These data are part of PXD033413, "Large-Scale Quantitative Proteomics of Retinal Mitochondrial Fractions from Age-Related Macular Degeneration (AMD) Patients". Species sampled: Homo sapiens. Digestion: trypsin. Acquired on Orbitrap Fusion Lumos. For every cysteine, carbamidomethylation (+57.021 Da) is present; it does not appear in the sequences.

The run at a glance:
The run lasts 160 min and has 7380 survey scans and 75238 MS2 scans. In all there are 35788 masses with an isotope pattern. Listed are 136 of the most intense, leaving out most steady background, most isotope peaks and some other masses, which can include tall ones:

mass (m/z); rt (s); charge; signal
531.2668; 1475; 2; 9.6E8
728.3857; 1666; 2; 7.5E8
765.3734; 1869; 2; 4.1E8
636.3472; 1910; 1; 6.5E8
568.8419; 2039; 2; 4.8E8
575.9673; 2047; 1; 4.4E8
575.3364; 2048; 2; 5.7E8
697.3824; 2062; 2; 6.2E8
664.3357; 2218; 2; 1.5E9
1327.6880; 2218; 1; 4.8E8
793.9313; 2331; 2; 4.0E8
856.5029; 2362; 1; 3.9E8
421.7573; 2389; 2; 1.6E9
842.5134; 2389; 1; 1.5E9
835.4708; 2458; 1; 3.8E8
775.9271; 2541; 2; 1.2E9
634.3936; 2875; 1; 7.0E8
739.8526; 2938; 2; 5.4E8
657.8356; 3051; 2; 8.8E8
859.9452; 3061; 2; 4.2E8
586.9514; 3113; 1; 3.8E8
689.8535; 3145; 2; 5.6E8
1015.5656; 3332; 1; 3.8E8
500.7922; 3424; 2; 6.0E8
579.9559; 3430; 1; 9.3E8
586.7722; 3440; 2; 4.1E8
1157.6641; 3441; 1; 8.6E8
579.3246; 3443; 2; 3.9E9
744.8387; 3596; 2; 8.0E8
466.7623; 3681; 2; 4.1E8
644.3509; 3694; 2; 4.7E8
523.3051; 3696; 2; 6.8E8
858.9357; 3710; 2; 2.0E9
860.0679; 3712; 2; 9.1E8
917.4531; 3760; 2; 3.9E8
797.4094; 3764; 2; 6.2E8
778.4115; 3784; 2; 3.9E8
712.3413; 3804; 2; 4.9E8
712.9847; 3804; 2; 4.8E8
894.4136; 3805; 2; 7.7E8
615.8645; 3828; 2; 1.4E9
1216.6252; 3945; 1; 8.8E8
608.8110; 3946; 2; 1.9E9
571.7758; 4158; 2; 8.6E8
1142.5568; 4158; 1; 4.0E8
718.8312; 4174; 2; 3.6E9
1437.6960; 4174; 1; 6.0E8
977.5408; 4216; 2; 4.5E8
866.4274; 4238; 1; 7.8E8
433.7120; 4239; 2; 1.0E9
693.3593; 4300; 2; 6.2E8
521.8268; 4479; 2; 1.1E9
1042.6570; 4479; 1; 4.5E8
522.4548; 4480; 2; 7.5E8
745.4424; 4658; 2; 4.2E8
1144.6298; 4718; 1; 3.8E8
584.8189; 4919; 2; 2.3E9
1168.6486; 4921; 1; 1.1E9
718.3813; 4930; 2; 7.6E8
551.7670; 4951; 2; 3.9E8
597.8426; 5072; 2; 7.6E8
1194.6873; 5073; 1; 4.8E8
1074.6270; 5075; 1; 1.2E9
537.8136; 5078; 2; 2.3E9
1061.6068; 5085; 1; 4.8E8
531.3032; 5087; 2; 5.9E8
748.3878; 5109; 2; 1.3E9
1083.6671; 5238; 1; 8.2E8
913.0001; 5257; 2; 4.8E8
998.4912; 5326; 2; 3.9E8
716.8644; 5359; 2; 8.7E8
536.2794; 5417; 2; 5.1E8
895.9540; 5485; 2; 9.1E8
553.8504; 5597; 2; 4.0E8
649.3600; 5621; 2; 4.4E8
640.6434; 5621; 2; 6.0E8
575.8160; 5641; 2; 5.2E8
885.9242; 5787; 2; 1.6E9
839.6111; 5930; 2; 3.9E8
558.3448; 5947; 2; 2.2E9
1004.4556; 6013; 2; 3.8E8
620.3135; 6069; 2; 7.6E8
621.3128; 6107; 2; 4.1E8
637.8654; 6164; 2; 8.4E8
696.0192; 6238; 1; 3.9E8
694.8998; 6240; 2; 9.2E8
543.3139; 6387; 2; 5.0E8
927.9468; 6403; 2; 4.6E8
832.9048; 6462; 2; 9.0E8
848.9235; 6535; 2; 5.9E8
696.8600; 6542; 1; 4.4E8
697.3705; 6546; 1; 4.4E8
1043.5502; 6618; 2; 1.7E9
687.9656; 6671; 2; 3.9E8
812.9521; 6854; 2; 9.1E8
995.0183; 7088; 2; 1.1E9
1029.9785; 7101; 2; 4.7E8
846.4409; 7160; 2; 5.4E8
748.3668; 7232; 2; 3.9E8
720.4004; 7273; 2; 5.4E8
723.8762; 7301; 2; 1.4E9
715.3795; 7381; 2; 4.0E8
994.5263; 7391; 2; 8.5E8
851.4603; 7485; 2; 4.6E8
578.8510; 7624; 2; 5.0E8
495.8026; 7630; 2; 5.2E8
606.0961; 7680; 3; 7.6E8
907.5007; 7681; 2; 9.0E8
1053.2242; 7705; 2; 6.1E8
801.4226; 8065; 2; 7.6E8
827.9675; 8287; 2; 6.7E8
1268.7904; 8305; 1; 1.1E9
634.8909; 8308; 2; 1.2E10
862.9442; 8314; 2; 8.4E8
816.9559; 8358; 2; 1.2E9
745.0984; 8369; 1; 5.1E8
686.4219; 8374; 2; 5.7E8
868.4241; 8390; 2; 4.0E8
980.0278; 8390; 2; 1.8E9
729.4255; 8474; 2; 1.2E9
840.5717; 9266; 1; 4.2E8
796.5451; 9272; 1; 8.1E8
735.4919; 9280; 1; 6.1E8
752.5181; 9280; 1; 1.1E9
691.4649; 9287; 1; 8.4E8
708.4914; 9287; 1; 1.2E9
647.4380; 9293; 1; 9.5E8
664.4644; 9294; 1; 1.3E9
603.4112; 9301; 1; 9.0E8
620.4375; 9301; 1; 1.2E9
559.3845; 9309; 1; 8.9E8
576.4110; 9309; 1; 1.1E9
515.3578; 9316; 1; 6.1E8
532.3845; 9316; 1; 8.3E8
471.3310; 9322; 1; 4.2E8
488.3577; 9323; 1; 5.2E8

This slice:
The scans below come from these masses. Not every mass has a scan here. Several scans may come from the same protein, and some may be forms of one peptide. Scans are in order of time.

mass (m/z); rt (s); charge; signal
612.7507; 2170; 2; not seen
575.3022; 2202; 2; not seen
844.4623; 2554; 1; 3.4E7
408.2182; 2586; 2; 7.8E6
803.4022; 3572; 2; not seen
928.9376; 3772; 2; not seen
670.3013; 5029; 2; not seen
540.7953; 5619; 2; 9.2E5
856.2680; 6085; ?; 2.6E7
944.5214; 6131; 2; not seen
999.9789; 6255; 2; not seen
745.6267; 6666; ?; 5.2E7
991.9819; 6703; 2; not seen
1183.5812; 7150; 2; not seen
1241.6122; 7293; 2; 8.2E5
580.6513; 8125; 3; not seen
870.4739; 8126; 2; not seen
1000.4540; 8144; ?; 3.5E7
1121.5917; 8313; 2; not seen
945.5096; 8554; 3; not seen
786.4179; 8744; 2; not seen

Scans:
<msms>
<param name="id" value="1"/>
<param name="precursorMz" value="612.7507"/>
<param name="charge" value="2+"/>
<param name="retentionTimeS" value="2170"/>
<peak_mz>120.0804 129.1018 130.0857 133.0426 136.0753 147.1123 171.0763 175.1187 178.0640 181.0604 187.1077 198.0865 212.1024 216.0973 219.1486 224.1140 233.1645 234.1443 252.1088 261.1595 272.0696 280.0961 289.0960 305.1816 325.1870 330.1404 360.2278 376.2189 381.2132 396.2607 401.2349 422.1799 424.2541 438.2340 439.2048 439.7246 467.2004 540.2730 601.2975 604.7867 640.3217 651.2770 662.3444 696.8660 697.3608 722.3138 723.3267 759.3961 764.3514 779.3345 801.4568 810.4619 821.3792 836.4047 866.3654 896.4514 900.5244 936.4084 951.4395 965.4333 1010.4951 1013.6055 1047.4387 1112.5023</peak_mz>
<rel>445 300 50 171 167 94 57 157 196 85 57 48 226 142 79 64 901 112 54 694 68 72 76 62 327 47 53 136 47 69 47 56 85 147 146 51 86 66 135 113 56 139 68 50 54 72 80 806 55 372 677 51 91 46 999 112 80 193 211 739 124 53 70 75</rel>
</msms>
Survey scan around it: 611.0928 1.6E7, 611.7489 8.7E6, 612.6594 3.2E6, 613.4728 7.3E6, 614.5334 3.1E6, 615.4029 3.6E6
Fragment ions:
147.1123 → y1 +K
234.1443 → y2 +S
381.2132 → y3 +F
438.2340 → y4 +G
601.2975 → y5 +Y
821.3792 → y7 +GY
936.4084 → y8 +D
289.0960 → b2 +CQ
129.1018 → y1-H2O
130.0857 → y1-NH3
1047.4387 → y9-NH3
272.0696 → b2-NH3
133.0426 → a1
120.0804 → Imm-F
136.0753 → Imm-Y
Proposed sequence: CQDGYYGFSK (confident)
From: Multiple epidermal growth factor-like domains protein 9 (MEGF9, Q9H1U4)
Likely interfering peptide: LFVSGACDASAK (2+), giving b2 261.1595, y3 305.1816, b3 360.2278, y4 376.2189, y6 651.2770, y7 722.3138, y8 779.3345, y9 866.3654, y10 965.4333, y11 1112.5023

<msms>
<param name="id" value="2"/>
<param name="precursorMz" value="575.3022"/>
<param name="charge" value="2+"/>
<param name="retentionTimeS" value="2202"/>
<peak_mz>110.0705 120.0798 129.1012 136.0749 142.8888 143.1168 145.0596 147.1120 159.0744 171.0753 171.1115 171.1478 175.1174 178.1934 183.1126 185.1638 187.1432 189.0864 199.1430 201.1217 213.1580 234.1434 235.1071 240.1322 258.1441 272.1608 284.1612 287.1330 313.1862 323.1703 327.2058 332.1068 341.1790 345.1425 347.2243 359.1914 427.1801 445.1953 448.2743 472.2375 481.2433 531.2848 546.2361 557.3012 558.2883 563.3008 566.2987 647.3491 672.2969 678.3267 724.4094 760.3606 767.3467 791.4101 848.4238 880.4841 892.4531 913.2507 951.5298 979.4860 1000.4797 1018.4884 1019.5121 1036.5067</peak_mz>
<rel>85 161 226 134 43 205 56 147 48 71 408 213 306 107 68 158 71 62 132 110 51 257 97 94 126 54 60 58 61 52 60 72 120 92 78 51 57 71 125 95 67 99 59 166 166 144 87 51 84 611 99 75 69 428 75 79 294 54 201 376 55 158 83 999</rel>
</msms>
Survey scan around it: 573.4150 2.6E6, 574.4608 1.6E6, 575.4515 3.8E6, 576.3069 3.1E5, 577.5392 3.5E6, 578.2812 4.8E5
Fragment ions:
147.1120 → y1 +K
234.1434 → y2 +S
347.2243 → y3 +I
448.2743 → y4 +T
563.3008 → y5 +D
678.3267 → y6 +D
791.4101 → y7 +I
892.4531 → y8 +T
979.4860 → y9 +S
1036.5067 → y10 +G
171.1115 → b2 +IG
258.1441 → b3 +S
359.1914 → b4 +T
129.1012 → y1-H2O
481.2433 → y9-H2O^2
1018.4884 → y10-H2O
240.1322 → b3-H2O
341.1790 → b4-H2O
143.1168 → a2
566.2987 → parent-H2O^2
145.0596 → int GS
171.0753 → int ST-H2O
183.1126 → int IS-H2O
189.0864 → int ST
201.1217 → int IS
332.1068 → int DDT
Proposed sequence: IGSTIDDTISK (confident)
From: Clathrin interactor 1 (CLINT1, Q14677)

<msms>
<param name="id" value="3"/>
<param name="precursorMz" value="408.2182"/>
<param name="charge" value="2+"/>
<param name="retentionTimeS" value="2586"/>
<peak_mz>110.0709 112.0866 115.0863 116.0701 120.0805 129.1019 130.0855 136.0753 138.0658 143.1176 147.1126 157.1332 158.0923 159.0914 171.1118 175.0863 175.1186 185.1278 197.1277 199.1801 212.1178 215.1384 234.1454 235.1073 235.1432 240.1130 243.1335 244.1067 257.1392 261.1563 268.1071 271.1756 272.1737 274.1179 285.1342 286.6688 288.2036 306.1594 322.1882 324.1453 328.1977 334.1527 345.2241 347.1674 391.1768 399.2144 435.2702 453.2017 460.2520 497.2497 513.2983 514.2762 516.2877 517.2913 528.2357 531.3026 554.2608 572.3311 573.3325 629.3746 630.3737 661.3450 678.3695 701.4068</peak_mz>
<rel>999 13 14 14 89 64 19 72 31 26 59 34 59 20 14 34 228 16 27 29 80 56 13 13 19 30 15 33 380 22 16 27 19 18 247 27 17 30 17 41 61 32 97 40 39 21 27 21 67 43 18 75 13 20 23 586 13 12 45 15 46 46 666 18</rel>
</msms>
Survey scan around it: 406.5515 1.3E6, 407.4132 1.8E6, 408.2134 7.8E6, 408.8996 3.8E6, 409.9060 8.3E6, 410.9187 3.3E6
Fragment ions: none
Proposed sequence: unassigned

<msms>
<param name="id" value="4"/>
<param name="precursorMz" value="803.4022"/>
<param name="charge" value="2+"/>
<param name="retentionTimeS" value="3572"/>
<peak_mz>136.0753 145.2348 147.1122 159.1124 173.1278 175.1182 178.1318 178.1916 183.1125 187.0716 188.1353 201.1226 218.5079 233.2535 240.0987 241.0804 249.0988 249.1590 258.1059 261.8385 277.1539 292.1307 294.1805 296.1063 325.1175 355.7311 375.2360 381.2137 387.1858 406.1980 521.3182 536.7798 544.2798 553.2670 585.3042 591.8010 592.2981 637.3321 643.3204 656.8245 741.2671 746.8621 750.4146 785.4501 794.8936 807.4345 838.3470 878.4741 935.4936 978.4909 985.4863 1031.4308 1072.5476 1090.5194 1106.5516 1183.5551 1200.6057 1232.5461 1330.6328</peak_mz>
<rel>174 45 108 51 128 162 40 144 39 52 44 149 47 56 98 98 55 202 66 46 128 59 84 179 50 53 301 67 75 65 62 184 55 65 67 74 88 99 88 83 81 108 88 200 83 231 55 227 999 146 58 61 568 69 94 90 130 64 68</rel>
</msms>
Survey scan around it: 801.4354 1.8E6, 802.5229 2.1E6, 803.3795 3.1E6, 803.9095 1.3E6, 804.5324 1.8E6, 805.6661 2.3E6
Fragment ions:
175.1182 → y1 +R
375.2360 → y3 +VT
637.3321 → y5 +FD
750.4146 → y6 +L
807.4345 → y7 +G
878.4741 → y8 +A
935.4936 → y9 +G
1072.5476 → y10 +H
536.7798 → y10^2
1200.6057 → y11 +Q
746.8621 → y13^2 +YQ(deam)
277.1539 → b2 +LY
406.1980 → b3 +Q(deam)
1330.6328 → b12
591.8010 → y11-H2O^2
592.2981 → y11-NH3^2
656.8245 → b12-H2O^2
249.1590 → a2
794.8936 → parent-NH3^2
173.1278 → int VT-CO
183.1125 → int VT-H2O
201.1226 → int VT
258.1059 → int Q(deam)Q
136.0753 → Imm-Y
Proposed sequence: LYQ(deam)QHGAGLFDVTR (confident)
From: Tripeptidyl-peptidase 1 (TPP1, O14773)

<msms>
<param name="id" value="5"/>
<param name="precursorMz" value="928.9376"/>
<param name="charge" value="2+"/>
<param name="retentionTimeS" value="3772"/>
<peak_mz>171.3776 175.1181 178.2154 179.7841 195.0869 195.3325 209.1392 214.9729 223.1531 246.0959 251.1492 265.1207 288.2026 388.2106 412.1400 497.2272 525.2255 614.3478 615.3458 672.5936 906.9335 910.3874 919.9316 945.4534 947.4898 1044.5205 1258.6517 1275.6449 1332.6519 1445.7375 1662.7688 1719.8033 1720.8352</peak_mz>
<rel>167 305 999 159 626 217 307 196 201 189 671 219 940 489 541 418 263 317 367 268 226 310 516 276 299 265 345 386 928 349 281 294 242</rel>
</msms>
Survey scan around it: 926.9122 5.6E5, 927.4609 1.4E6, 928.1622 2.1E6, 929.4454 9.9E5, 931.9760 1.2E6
Fragment ions:
175.1181 → y1 +R
288.2026 → y2 +I
947.4898 → y8
1275.6449 → y12
1332.6519 → y13 +G
1445.7375 → y14 +I
1662.7688 → y16 +GC
1719.8033 → y17 +G
195.0869 → b2 +HG
412.1400 → b4 +GC
525.2255 → b5 +I
910.3874 → b10
1044.5205 → y9-H2O
497.2272 → a5
919.9316 → parent-H2O^2
Proposed sequence: HGGCIGGGVDLVTACDIR (fairly confident)
From: Delta(3,5)-Delta(2,4)-dienoyl-CoA isomerase, mitochondrial (ECH1, Q13011)

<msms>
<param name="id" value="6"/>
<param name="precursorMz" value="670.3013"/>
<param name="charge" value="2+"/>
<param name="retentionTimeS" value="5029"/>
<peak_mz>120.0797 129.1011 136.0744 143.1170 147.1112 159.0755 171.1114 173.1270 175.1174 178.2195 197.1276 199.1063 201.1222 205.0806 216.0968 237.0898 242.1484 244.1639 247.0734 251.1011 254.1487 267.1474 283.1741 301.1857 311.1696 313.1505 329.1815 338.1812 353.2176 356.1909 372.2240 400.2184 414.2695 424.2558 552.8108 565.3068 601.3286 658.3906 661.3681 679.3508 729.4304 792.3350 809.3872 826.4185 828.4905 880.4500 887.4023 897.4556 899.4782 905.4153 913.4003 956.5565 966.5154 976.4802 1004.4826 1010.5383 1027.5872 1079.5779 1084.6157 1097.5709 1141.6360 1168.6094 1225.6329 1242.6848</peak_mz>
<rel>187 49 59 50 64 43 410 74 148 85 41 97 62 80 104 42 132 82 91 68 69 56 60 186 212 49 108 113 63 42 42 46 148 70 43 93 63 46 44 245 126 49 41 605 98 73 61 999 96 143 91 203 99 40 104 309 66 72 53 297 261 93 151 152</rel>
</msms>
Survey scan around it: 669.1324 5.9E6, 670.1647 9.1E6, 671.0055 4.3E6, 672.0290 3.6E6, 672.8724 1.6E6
Fragment ions:
205.0806 → y2 +DA
792.3350 → b7
905.4153 → b8 +L
1004.4826 → b9 +V
887.4023 → b8-H2O
267.1474 → a2
120.0797 → Imm-F
Proposed sequence: FFDHSGTLVMDA (leaning)
From: Signal peptidase complex subunit 2 (SPCS2, Q15005), if the peptide is right

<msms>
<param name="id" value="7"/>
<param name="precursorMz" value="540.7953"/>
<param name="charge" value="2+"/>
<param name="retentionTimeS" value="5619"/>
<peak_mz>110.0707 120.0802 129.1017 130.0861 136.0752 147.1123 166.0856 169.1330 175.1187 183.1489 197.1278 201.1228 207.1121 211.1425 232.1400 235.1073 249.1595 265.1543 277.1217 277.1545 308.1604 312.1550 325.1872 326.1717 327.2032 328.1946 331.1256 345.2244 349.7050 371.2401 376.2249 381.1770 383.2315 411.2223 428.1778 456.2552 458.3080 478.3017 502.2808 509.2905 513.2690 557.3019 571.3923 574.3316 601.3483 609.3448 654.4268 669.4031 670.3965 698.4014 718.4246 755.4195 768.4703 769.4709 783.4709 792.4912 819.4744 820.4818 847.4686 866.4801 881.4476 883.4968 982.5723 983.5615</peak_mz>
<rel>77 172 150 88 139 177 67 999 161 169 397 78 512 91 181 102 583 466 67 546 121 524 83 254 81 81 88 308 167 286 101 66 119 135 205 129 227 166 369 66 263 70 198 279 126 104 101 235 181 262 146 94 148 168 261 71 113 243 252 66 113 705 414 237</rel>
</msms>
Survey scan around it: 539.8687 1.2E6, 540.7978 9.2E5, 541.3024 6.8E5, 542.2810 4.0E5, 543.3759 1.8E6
Fragment ions:
147.1123 → y1 +K
376.2249 → y3 +TQ
881.4476 → y7
328.1946 → b3 +KAQ
574.3316 → b5 +FV
129.1017 → y1-H2O
130.0861 → y1-NH3
557.3019 → b5-NH3
120.0802 → Imm-F
Proposed sequence: KAQFVMTQK (fairly confident)
From: Telomere length regulation protein TEL2 homolog (TELO2, Q9Y4R8)
Likely interfering peptide: SFEM(ox)LILGR (2+), giving y1 175.1187, y2 232.1400, b2 235.1073, y3 345.2244, y4 458.3080, y5 571.3923, y6 718.4246, y7 847.4686

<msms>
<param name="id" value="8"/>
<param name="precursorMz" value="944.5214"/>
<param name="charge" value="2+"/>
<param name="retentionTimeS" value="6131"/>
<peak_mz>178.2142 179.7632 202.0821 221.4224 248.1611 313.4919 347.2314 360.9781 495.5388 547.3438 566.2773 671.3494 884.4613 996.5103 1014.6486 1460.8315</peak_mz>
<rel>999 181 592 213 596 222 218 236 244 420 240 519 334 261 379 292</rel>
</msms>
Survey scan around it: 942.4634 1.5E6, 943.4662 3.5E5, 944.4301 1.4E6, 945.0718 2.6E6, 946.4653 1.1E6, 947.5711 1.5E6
Fragment ions:
248.1611 → y2 +TK
347.2314 → y3 +V
547.3438 → y5 +SL
1014.6486 → y9
202.0821 → b2 +SN
671.3494 → b12^2
Proposed sequence: SNLNDSDKLQLLSLVTK (fairly confident)
From: Gasdermin-E (GSDME, O60443)

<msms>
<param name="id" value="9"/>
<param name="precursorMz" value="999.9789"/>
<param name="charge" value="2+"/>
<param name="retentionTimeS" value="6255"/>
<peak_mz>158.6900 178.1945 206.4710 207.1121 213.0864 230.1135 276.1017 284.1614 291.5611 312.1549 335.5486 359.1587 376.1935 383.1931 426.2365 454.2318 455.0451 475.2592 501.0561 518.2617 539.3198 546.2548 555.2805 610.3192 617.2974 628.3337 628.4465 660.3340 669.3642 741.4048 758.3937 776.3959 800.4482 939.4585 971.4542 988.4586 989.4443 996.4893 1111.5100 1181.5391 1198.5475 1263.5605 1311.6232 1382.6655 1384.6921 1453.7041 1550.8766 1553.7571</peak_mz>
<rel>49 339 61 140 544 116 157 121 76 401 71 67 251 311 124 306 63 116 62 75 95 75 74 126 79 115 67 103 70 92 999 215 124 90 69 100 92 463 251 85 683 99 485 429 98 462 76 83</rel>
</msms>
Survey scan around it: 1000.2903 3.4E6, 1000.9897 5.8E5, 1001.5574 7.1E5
Fragment ions:
376.1935 → y3 +SNR
475.2592 → y4 +V
776.3959 → y6 +W(ox)V
939.4585 → y7 +Y
996.4893 → y8 +G
1111.5100 → y9 +D
1198.5475 → y10 +S
1311.6232 → y11 +L
1382.6655 → y12 +A
1453.7041 → y13 +A
546.2548 → b5
617.2974 → b6 +A
758.3937 → y6-H2O
1181.5391 → y10-NH3
207.1121 → a2
518.2617 → a5
213.0864 → int PD
312.1549 → int PDV
383.1931 → int PDVA
454.2318 → int PDVAA
Proposed sequence: AYPDVAALSDGYW(ox)VVSNR (leaning)
From: Tripeptidyl-peptidase 1 (TPP1, O14773), if the peptide is right

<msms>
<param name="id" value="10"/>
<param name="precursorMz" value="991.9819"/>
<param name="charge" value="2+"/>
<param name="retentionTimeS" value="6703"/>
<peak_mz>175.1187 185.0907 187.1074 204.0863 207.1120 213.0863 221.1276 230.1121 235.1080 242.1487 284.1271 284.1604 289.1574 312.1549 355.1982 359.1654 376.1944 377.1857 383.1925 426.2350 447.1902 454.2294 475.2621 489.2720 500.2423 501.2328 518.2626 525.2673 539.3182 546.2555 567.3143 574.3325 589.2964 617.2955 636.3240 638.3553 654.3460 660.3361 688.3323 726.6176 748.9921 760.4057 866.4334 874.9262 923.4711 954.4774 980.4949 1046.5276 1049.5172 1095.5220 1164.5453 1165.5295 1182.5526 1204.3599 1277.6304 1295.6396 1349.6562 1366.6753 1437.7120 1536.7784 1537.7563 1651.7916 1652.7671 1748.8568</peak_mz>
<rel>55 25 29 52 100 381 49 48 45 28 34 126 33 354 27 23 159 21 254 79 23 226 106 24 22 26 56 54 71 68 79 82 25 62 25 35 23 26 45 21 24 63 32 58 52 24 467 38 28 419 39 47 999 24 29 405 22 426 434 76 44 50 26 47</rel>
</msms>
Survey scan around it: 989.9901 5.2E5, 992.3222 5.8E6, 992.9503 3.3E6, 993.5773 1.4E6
Fragment ions:
175.1187 → y1 +R
376.1944 → y3 +SN
475.2621 → y4 +V
574.3325 → y5 +V
760.4057 → y6 +W
923.4711 → y7 +Y
980.4949 → y8 +G
1095.5220 → y9 +D
1182.5526 → y10 +S
1295.6396 → y11 +L
1366.6753 → y12 +A
1437.7120 → y13 +A
1536.7784 → y14 +V
1651.7916 → y15 +D
1748.8568 → y16 +P
874.9262 → y16^2
235.1080 → b2 +AY
447.1902 → b4 +PD
546.2555 → b5 +V
617.2955 → b6 +A
688.3323 → b7 +A
359.1654 → y3-NH3
1164.5453 → y10-H2O
1165.5295 → y10-NH3
1277.6304 → y11-H2O
1349.6562 → y12-NH3
207.1120 → a2
518.2626 → a5
589.2964 → a6
660.3361 → a7
185.0907 → int PD-CO
187.1074 → int VS
213.0863 → int PD
242.1487 → int VAA
312.1549 → int PDV
383.1925 → int PDVA
454.2294 → int PDVAA
567.3143 → int PDVAAL
Proposed sequence: AYPDVAALSDGYWVVSNR (confident)
From: Tripeptidyl-peptidase 1 (TPP1, O14773)

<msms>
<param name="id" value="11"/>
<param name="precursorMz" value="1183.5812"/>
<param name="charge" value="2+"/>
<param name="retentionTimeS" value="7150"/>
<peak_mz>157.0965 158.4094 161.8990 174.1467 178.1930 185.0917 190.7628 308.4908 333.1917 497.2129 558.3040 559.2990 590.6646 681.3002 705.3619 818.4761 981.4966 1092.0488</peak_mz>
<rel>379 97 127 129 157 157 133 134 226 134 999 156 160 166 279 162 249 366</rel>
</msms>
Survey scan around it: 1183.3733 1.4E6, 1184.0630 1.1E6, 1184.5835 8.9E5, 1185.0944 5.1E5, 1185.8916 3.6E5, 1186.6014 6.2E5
Fragment ions:
333.1917 → y2 +WK
558.3040 → y4 +PQ
185.0917 → b2 +SP
681.3002 → b7
157.0965 → a2
497.2129 → int PPACA
Proposed sequence: SPPPACASGAGPADQLALFPQWK (tentative)
From: UDP-GalNAc:beta-1,3-N-acetylgalactosaminyltransferase 2 (B3GALNT2, Q8NCR0), if the peptide is right

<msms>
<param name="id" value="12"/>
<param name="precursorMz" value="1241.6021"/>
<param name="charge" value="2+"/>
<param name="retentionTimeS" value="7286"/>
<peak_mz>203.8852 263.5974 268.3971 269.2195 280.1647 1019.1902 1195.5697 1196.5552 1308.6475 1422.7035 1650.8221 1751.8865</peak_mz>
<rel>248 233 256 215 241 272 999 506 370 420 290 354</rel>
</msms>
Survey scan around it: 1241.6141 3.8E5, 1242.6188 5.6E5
Fragment ions:
1195.5697 → y11
1308.6475 → y12 +L
1422.7035 → y13 +N
1650.8221 → y15 +DI
1751.8865 → y16 +T
Proposed sequence: ELSSSVQTDINLPYLTMDSSGPK (tentative)
From: Stress-70 protein, mitochondrial (HSPA9, P38646), if the peptide is right

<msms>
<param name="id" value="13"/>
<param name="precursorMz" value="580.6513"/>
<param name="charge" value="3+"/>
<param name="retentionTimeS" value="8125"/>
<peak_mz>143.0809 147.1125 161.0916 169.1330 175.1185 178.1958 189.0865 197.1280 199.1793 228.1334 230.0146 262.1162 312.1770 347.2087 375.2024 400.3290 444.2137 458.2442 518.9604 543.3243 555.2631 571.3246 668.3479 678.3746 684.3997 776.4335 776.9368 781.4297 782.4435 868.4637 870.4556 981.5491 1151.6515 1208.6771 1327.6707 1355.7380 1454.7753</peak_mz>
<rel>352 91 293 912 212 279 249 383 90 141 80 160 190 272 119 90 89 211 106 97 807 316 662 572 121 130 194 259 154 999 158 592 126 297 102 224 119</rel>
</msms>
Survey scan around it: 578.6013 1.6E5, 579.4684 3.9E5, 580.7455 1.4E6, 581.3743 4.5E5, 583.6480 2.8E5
Fragment ions:
175.1185 → y1 +R
312.1770 → y2 +H
555.2631 → y4 +NE
668.3479 → y5 +I
781.4297 → y6 +L
868.4637 → y7 +S
981.5491 → y8 +L
1151.6515 → y10 +GI
1208.6771 → y11 +G
1355.7380 → y12 +F
678.3746 → y12^2
776.4335 → y14^2 +PV
189.0865 → b2 +ST
161.0916 → a2
169.1330 → int PV-CO
197.1280 → int PV
228.1334 → int IN
262.1162 → int FGG
375.2024 → int FGGI
571.3246 → int PVFGGI
776.9368 → y14^2 13C
Proposed sequence: STPVFGGILSLINEHR (confident)
From: Tripeptidyl-peptidase 1 (TPP1, O14773)

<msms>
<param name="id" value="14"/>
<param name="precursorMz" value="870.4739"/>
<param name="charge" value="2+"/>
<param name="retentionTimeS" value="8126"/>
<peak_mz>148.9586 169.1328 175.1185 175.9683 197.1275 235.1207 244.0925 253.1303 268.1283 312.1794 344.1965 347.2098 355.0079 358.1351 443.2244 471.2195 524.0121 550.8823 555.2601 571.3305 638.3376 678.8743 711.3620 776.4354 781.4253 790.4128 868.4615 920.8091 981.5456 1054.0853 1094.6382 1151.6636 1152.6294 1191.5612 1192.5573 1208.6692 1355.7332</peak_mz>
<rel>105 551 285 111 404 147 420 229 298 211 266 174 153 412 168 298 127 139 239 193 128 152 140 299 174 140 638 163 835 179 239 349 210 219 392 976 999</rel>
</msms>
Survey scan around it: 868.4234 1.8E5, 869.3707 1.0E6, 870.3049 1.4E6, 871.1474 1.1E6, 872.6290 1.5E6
The same neutral mass as scan 13, in a different charge state and at about the same time. Shared peaks include that scan's y4, y6, y7, y8, y10, y11, y12 and y14^2.
Fragment ions:
175.1185 → y1 +R
312.1794 → y2 +H
555.2601 → y4 +NE
781.4253 → y6 +LI
868.4615 → y7 +S
981.5456 → y8 +L
1094.6382 → y9 +I
1151.6636 → y10 +G
1208.6692 → y11 +G
1355.7332 → y12 +F
776.4354 → y14^2 +PV
268.1283 → b3-H2O
169.1328 → int PV-CO
197.1275 → int PV
244.0925 → int NE
344.1965 → int PVF
Proposed sequence: STPVFGGILSLINEHR (confident)
From: Tripeptidyl-peptidase 1 (TPP1, O14773)

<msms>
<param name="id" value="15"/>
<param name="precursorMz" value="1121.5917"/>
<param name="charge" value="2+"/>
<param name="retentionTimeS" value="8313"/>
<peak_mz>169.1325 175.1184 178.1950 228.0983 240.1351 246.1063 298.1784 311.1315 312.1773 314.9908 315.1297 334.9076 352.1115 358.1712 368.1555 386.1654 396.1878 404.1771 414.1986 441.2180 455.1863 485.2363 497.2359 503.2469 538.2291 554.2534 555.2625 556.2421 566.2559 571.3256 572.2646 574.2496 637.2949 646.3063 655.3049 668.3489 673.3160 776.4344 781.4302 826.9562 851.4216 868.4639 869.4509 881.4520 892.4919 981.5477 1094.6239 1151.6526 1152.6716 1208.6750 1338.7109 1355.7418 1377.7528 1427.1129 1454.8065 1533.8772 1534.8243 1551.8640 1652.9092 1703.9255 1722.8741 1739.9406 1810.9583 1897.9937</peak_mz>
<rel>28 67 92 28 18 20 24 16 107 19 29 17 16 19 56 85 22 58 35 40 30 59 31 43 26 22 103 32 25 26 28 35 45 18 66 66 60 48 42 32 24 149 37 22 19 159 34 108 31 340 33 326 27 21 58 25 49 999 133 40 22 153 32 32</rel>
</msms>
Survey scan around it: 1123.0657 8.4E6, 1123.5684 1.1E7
Relative to scan 14, this peptide measures about 502.24 Da heavier. Recurring here: that scan's y6, y7, y8, y9, y10, y11, y12 and y14^2.
Fragment ions:
175.1184 → y1 +R
312.1773 → y2 +H
441.2180 → y3 +E
555.2625 → y4 +N
668.3489 → y5 +I
781.4302 → y6 +L
868.4639 → y7 +S
981.5477 → y8 +L
1094.6239 → y9 +I
1151.6526 → y10 +G
1208.6750 → y11 +G
1355.7418 → y12 +F
1454.8065 → y13 +V
1551.8640 → y14 +P
776.4344 → y14^2
1652.9092 → y15 +T
826.9562 → y15^2
1739.9406 → y16 +S
1897.9937 → y18 +SA
503.2469 → b6
538.2291 → y4-NH3
1338.7109 → y12-NH3
1534.8243 → y14-NH3
414.1986 → b5-H2O
485.2363 → b6-H2O
572.2646 → b7-H2O
673.3160 → b8-H2O
228.0983 → int SGT-H2O
246.1063 → int SGT
298.1784 → int TPV
571.3256 → int PVFGGI
Proposed sequence: VSGTSASTPVFGGILSLINEHR (confident)
From: Tripeptidyl-peptidase 1 (TPP1, O14773)

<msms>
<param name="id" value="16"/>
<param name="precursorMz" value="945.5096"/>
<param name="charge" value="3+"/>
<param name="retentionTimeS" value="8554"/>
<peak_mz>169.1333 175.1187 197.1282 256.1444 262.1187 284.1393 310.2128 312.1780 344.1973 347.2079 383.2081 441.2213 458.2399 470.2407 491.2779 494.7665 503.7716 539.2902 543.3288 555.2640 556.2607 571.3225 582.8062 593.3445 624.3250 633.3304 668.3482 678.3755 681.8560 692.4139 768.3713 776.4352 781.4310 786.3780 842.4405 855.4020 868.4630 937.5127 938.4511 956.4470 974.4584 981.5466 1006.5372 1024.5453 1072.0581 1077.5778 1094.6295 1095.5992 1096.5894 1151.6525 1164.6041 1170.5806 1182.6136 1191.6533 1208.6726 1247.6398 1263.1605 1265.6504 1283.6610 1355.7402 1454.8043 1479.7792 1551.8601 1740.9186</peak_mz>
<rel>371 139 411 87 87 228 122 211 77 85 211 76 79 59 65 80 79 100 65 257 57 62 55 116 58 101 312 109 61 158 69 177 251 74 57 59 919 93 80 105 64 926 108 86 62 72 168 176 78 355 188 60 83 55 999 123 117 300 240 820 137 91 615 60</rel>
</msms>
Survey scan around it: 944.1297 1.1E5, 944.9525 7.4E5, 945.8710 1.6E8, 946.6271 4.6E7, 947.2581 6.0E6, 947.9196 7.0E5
Against scan 15, this peptide measures about 592.34 Da heavier. Shared peaks include that scan's y8, y9, y10, y11, y12, y13, y14 and y14^2.
Fragment ions:
175.1187 → y1 +R
312.1780 → y2 +H
441.2213 → y3 +E
555.2640 → y4 +N
668.3482 → y5 +I
781.4310 → y6 +L
868.4630 → y7 +S
981.5466 → y8 +L
491.2779 → y8^2
1094.6295 → y9 +I
1151.6525 → y10 +G
1208.6726 → y11 +G
1355.7402 → y12 +F
678.3755 → y12^2
1454.8043 → y13 +V
1551.8601 → y14 +P
776.4352 → y14^2
1072.0581 → y21^2
1263.1605 → y24^2 +PWV
842.4405 → y24^3
197.1282 → b2 +VP
310.2128 → b3 +I
593.3445 → b5 +PW
692.4139 → b6 +V
937.5127 → b9 +SGT
1024.5453 → b10 +S
1182.6136 → b12 +AS
1283.6610 → b13 +T
1479.7792 → b15 +PV
1191.6533 → y11-NH3
1006.5372 → b10-H2O
1077.5778 → b11-H2O
1164.6041 → b12-H2O
1265.6504 → b13-H2O
169.1333 → a2
256.1444 → int PW-CO
262.1187 → int FGG
284.1393 → int PW
344.1973 → int PVF
383.2081 → int PWV
458.2399 → int PVFGG
470.2407 → int PWVS
571.3225 → int PVFGGI
Proposed sequence: VPIPWVSGTSASTPVFGGILSLINEHR (leaning); PVIPWVSGTSASTPVFGGILSLINEHR (doubtful)
From: Tripeptidyl-peptidase 1 (TPP1, O14773), if the peptide is right

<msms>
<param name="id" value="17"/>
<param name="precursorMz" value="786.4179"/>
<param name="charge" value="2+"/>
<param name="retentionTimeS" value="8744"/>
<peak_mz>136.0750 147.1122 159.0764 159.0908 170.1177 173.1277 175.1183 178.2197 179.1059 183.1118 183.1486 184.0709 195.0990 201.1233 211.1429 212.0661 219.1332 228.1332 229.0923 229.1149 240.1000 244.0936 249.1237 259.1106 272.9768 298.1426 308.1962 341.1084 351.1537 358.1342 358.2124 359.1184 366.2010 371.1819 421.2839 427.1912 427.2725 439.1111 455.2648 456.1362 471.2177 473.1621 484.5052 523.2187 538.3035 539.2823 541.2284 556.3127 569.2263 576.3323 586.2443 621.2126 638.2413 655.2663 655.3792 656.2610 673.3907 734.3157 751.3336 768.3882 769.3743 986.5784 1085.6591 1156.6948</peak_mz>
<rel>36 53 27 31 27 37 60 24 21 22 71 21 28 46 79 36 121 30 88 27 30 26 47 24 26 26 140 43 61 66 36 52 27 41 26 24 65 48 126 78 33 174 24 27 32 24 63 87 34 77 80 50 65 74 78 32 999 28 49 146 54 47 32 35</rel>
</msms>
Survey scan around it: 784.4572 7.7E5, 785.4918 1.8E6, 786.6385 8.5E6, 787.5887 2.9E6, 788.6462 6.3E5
Fragment ions:
219.1332 → y2 +TV
366.2010 → y3 +F
576.3323 → y5 +PL
673.3907 → y6 +P
229.0923 → b2 +NN
358.1342 → b3 +E
473.1621 → b4 +D
586.2443 → b5 +I
201.1233 → y2-H2O
655.3792 → y6-H2O
212.0661 → b2-NH3
341.1084 → b3-NH3
456.1362 → b4-NH3
655.2663 → b6-H2O
183.1486 → int IP-CO
211.1429 → int IP
244.0936 → int NE
249.1237 → int FT
308.1962 → int IPP
358.2124 → int PLF
359.1184 → int NED
455.2648 → int PPLF
556.3127 → int PPLFT
Proposed sequence: NNEDISIIPPLFTV (confident)
From: Translocon-associated protein subunit delta (SSR4, P51571)

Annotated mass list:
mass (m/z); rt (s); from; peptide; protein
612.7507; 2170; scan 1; CQDGYYGFSK; MEGF9
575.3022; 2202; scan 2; IGSTIDDTISK; CLINT1
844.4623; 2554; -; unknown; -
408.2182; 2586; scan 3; unknown; -
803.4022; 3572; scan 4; LYQ(deam)QHGAGLFDVTR; TPP1
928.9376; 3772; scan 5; HGGCIGGGVDLVTACDIR; ECH1
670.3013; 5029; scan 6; FFDHSGTLVMDA (uncertain); SPCS2, if the peptide is right
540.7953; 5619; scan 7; KAQFVMTQK; TELO2
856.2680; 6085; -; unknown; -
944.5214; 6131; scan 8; SNLNDSDKLQLLSLVTK; GSDME
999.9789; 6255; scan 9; AYPDVAALSDGYW(ox)VVSNR (uncertain); TPP1, if the peptide is right
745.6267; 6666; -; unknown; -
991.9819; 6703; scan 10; AYPDVAALSDGYWVVSNR; TPP1
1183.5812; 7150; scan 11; SPPPACASGAGPADQLALFPQWK (uncertain); B3GALNT2, if the peptide is right
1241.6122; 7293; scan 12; ELSSSVQTDINLPYLTMDSSGPK (uncertain); HSPA9, if the peptide is right
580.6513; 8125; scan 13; STPVFGGILSLINEHR; TPP1
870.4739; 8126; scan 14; STPVFGGILSLINEHR; TPP1
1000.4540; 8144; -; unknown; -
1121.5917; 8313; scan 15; VSGTSASTPVFGGILSLINEHR; TPP1
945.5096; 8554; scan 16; VPIPWVSGTSASTPVFGGILSLINEHR (uncertain); TPP1, if the peptide is right
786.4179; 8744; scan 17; NNEDISIIPPLFTV; SSR4

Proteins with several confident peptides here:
- Scans 4, 10, 13, 14 and 15: 4 peptides of Tripeptidyl-peptidase 1 (TPP1, O14773). These scans cover residues 448-465, 471-492 and 507-520 of its 563 residues. Scans 9 and 16 may belong here too.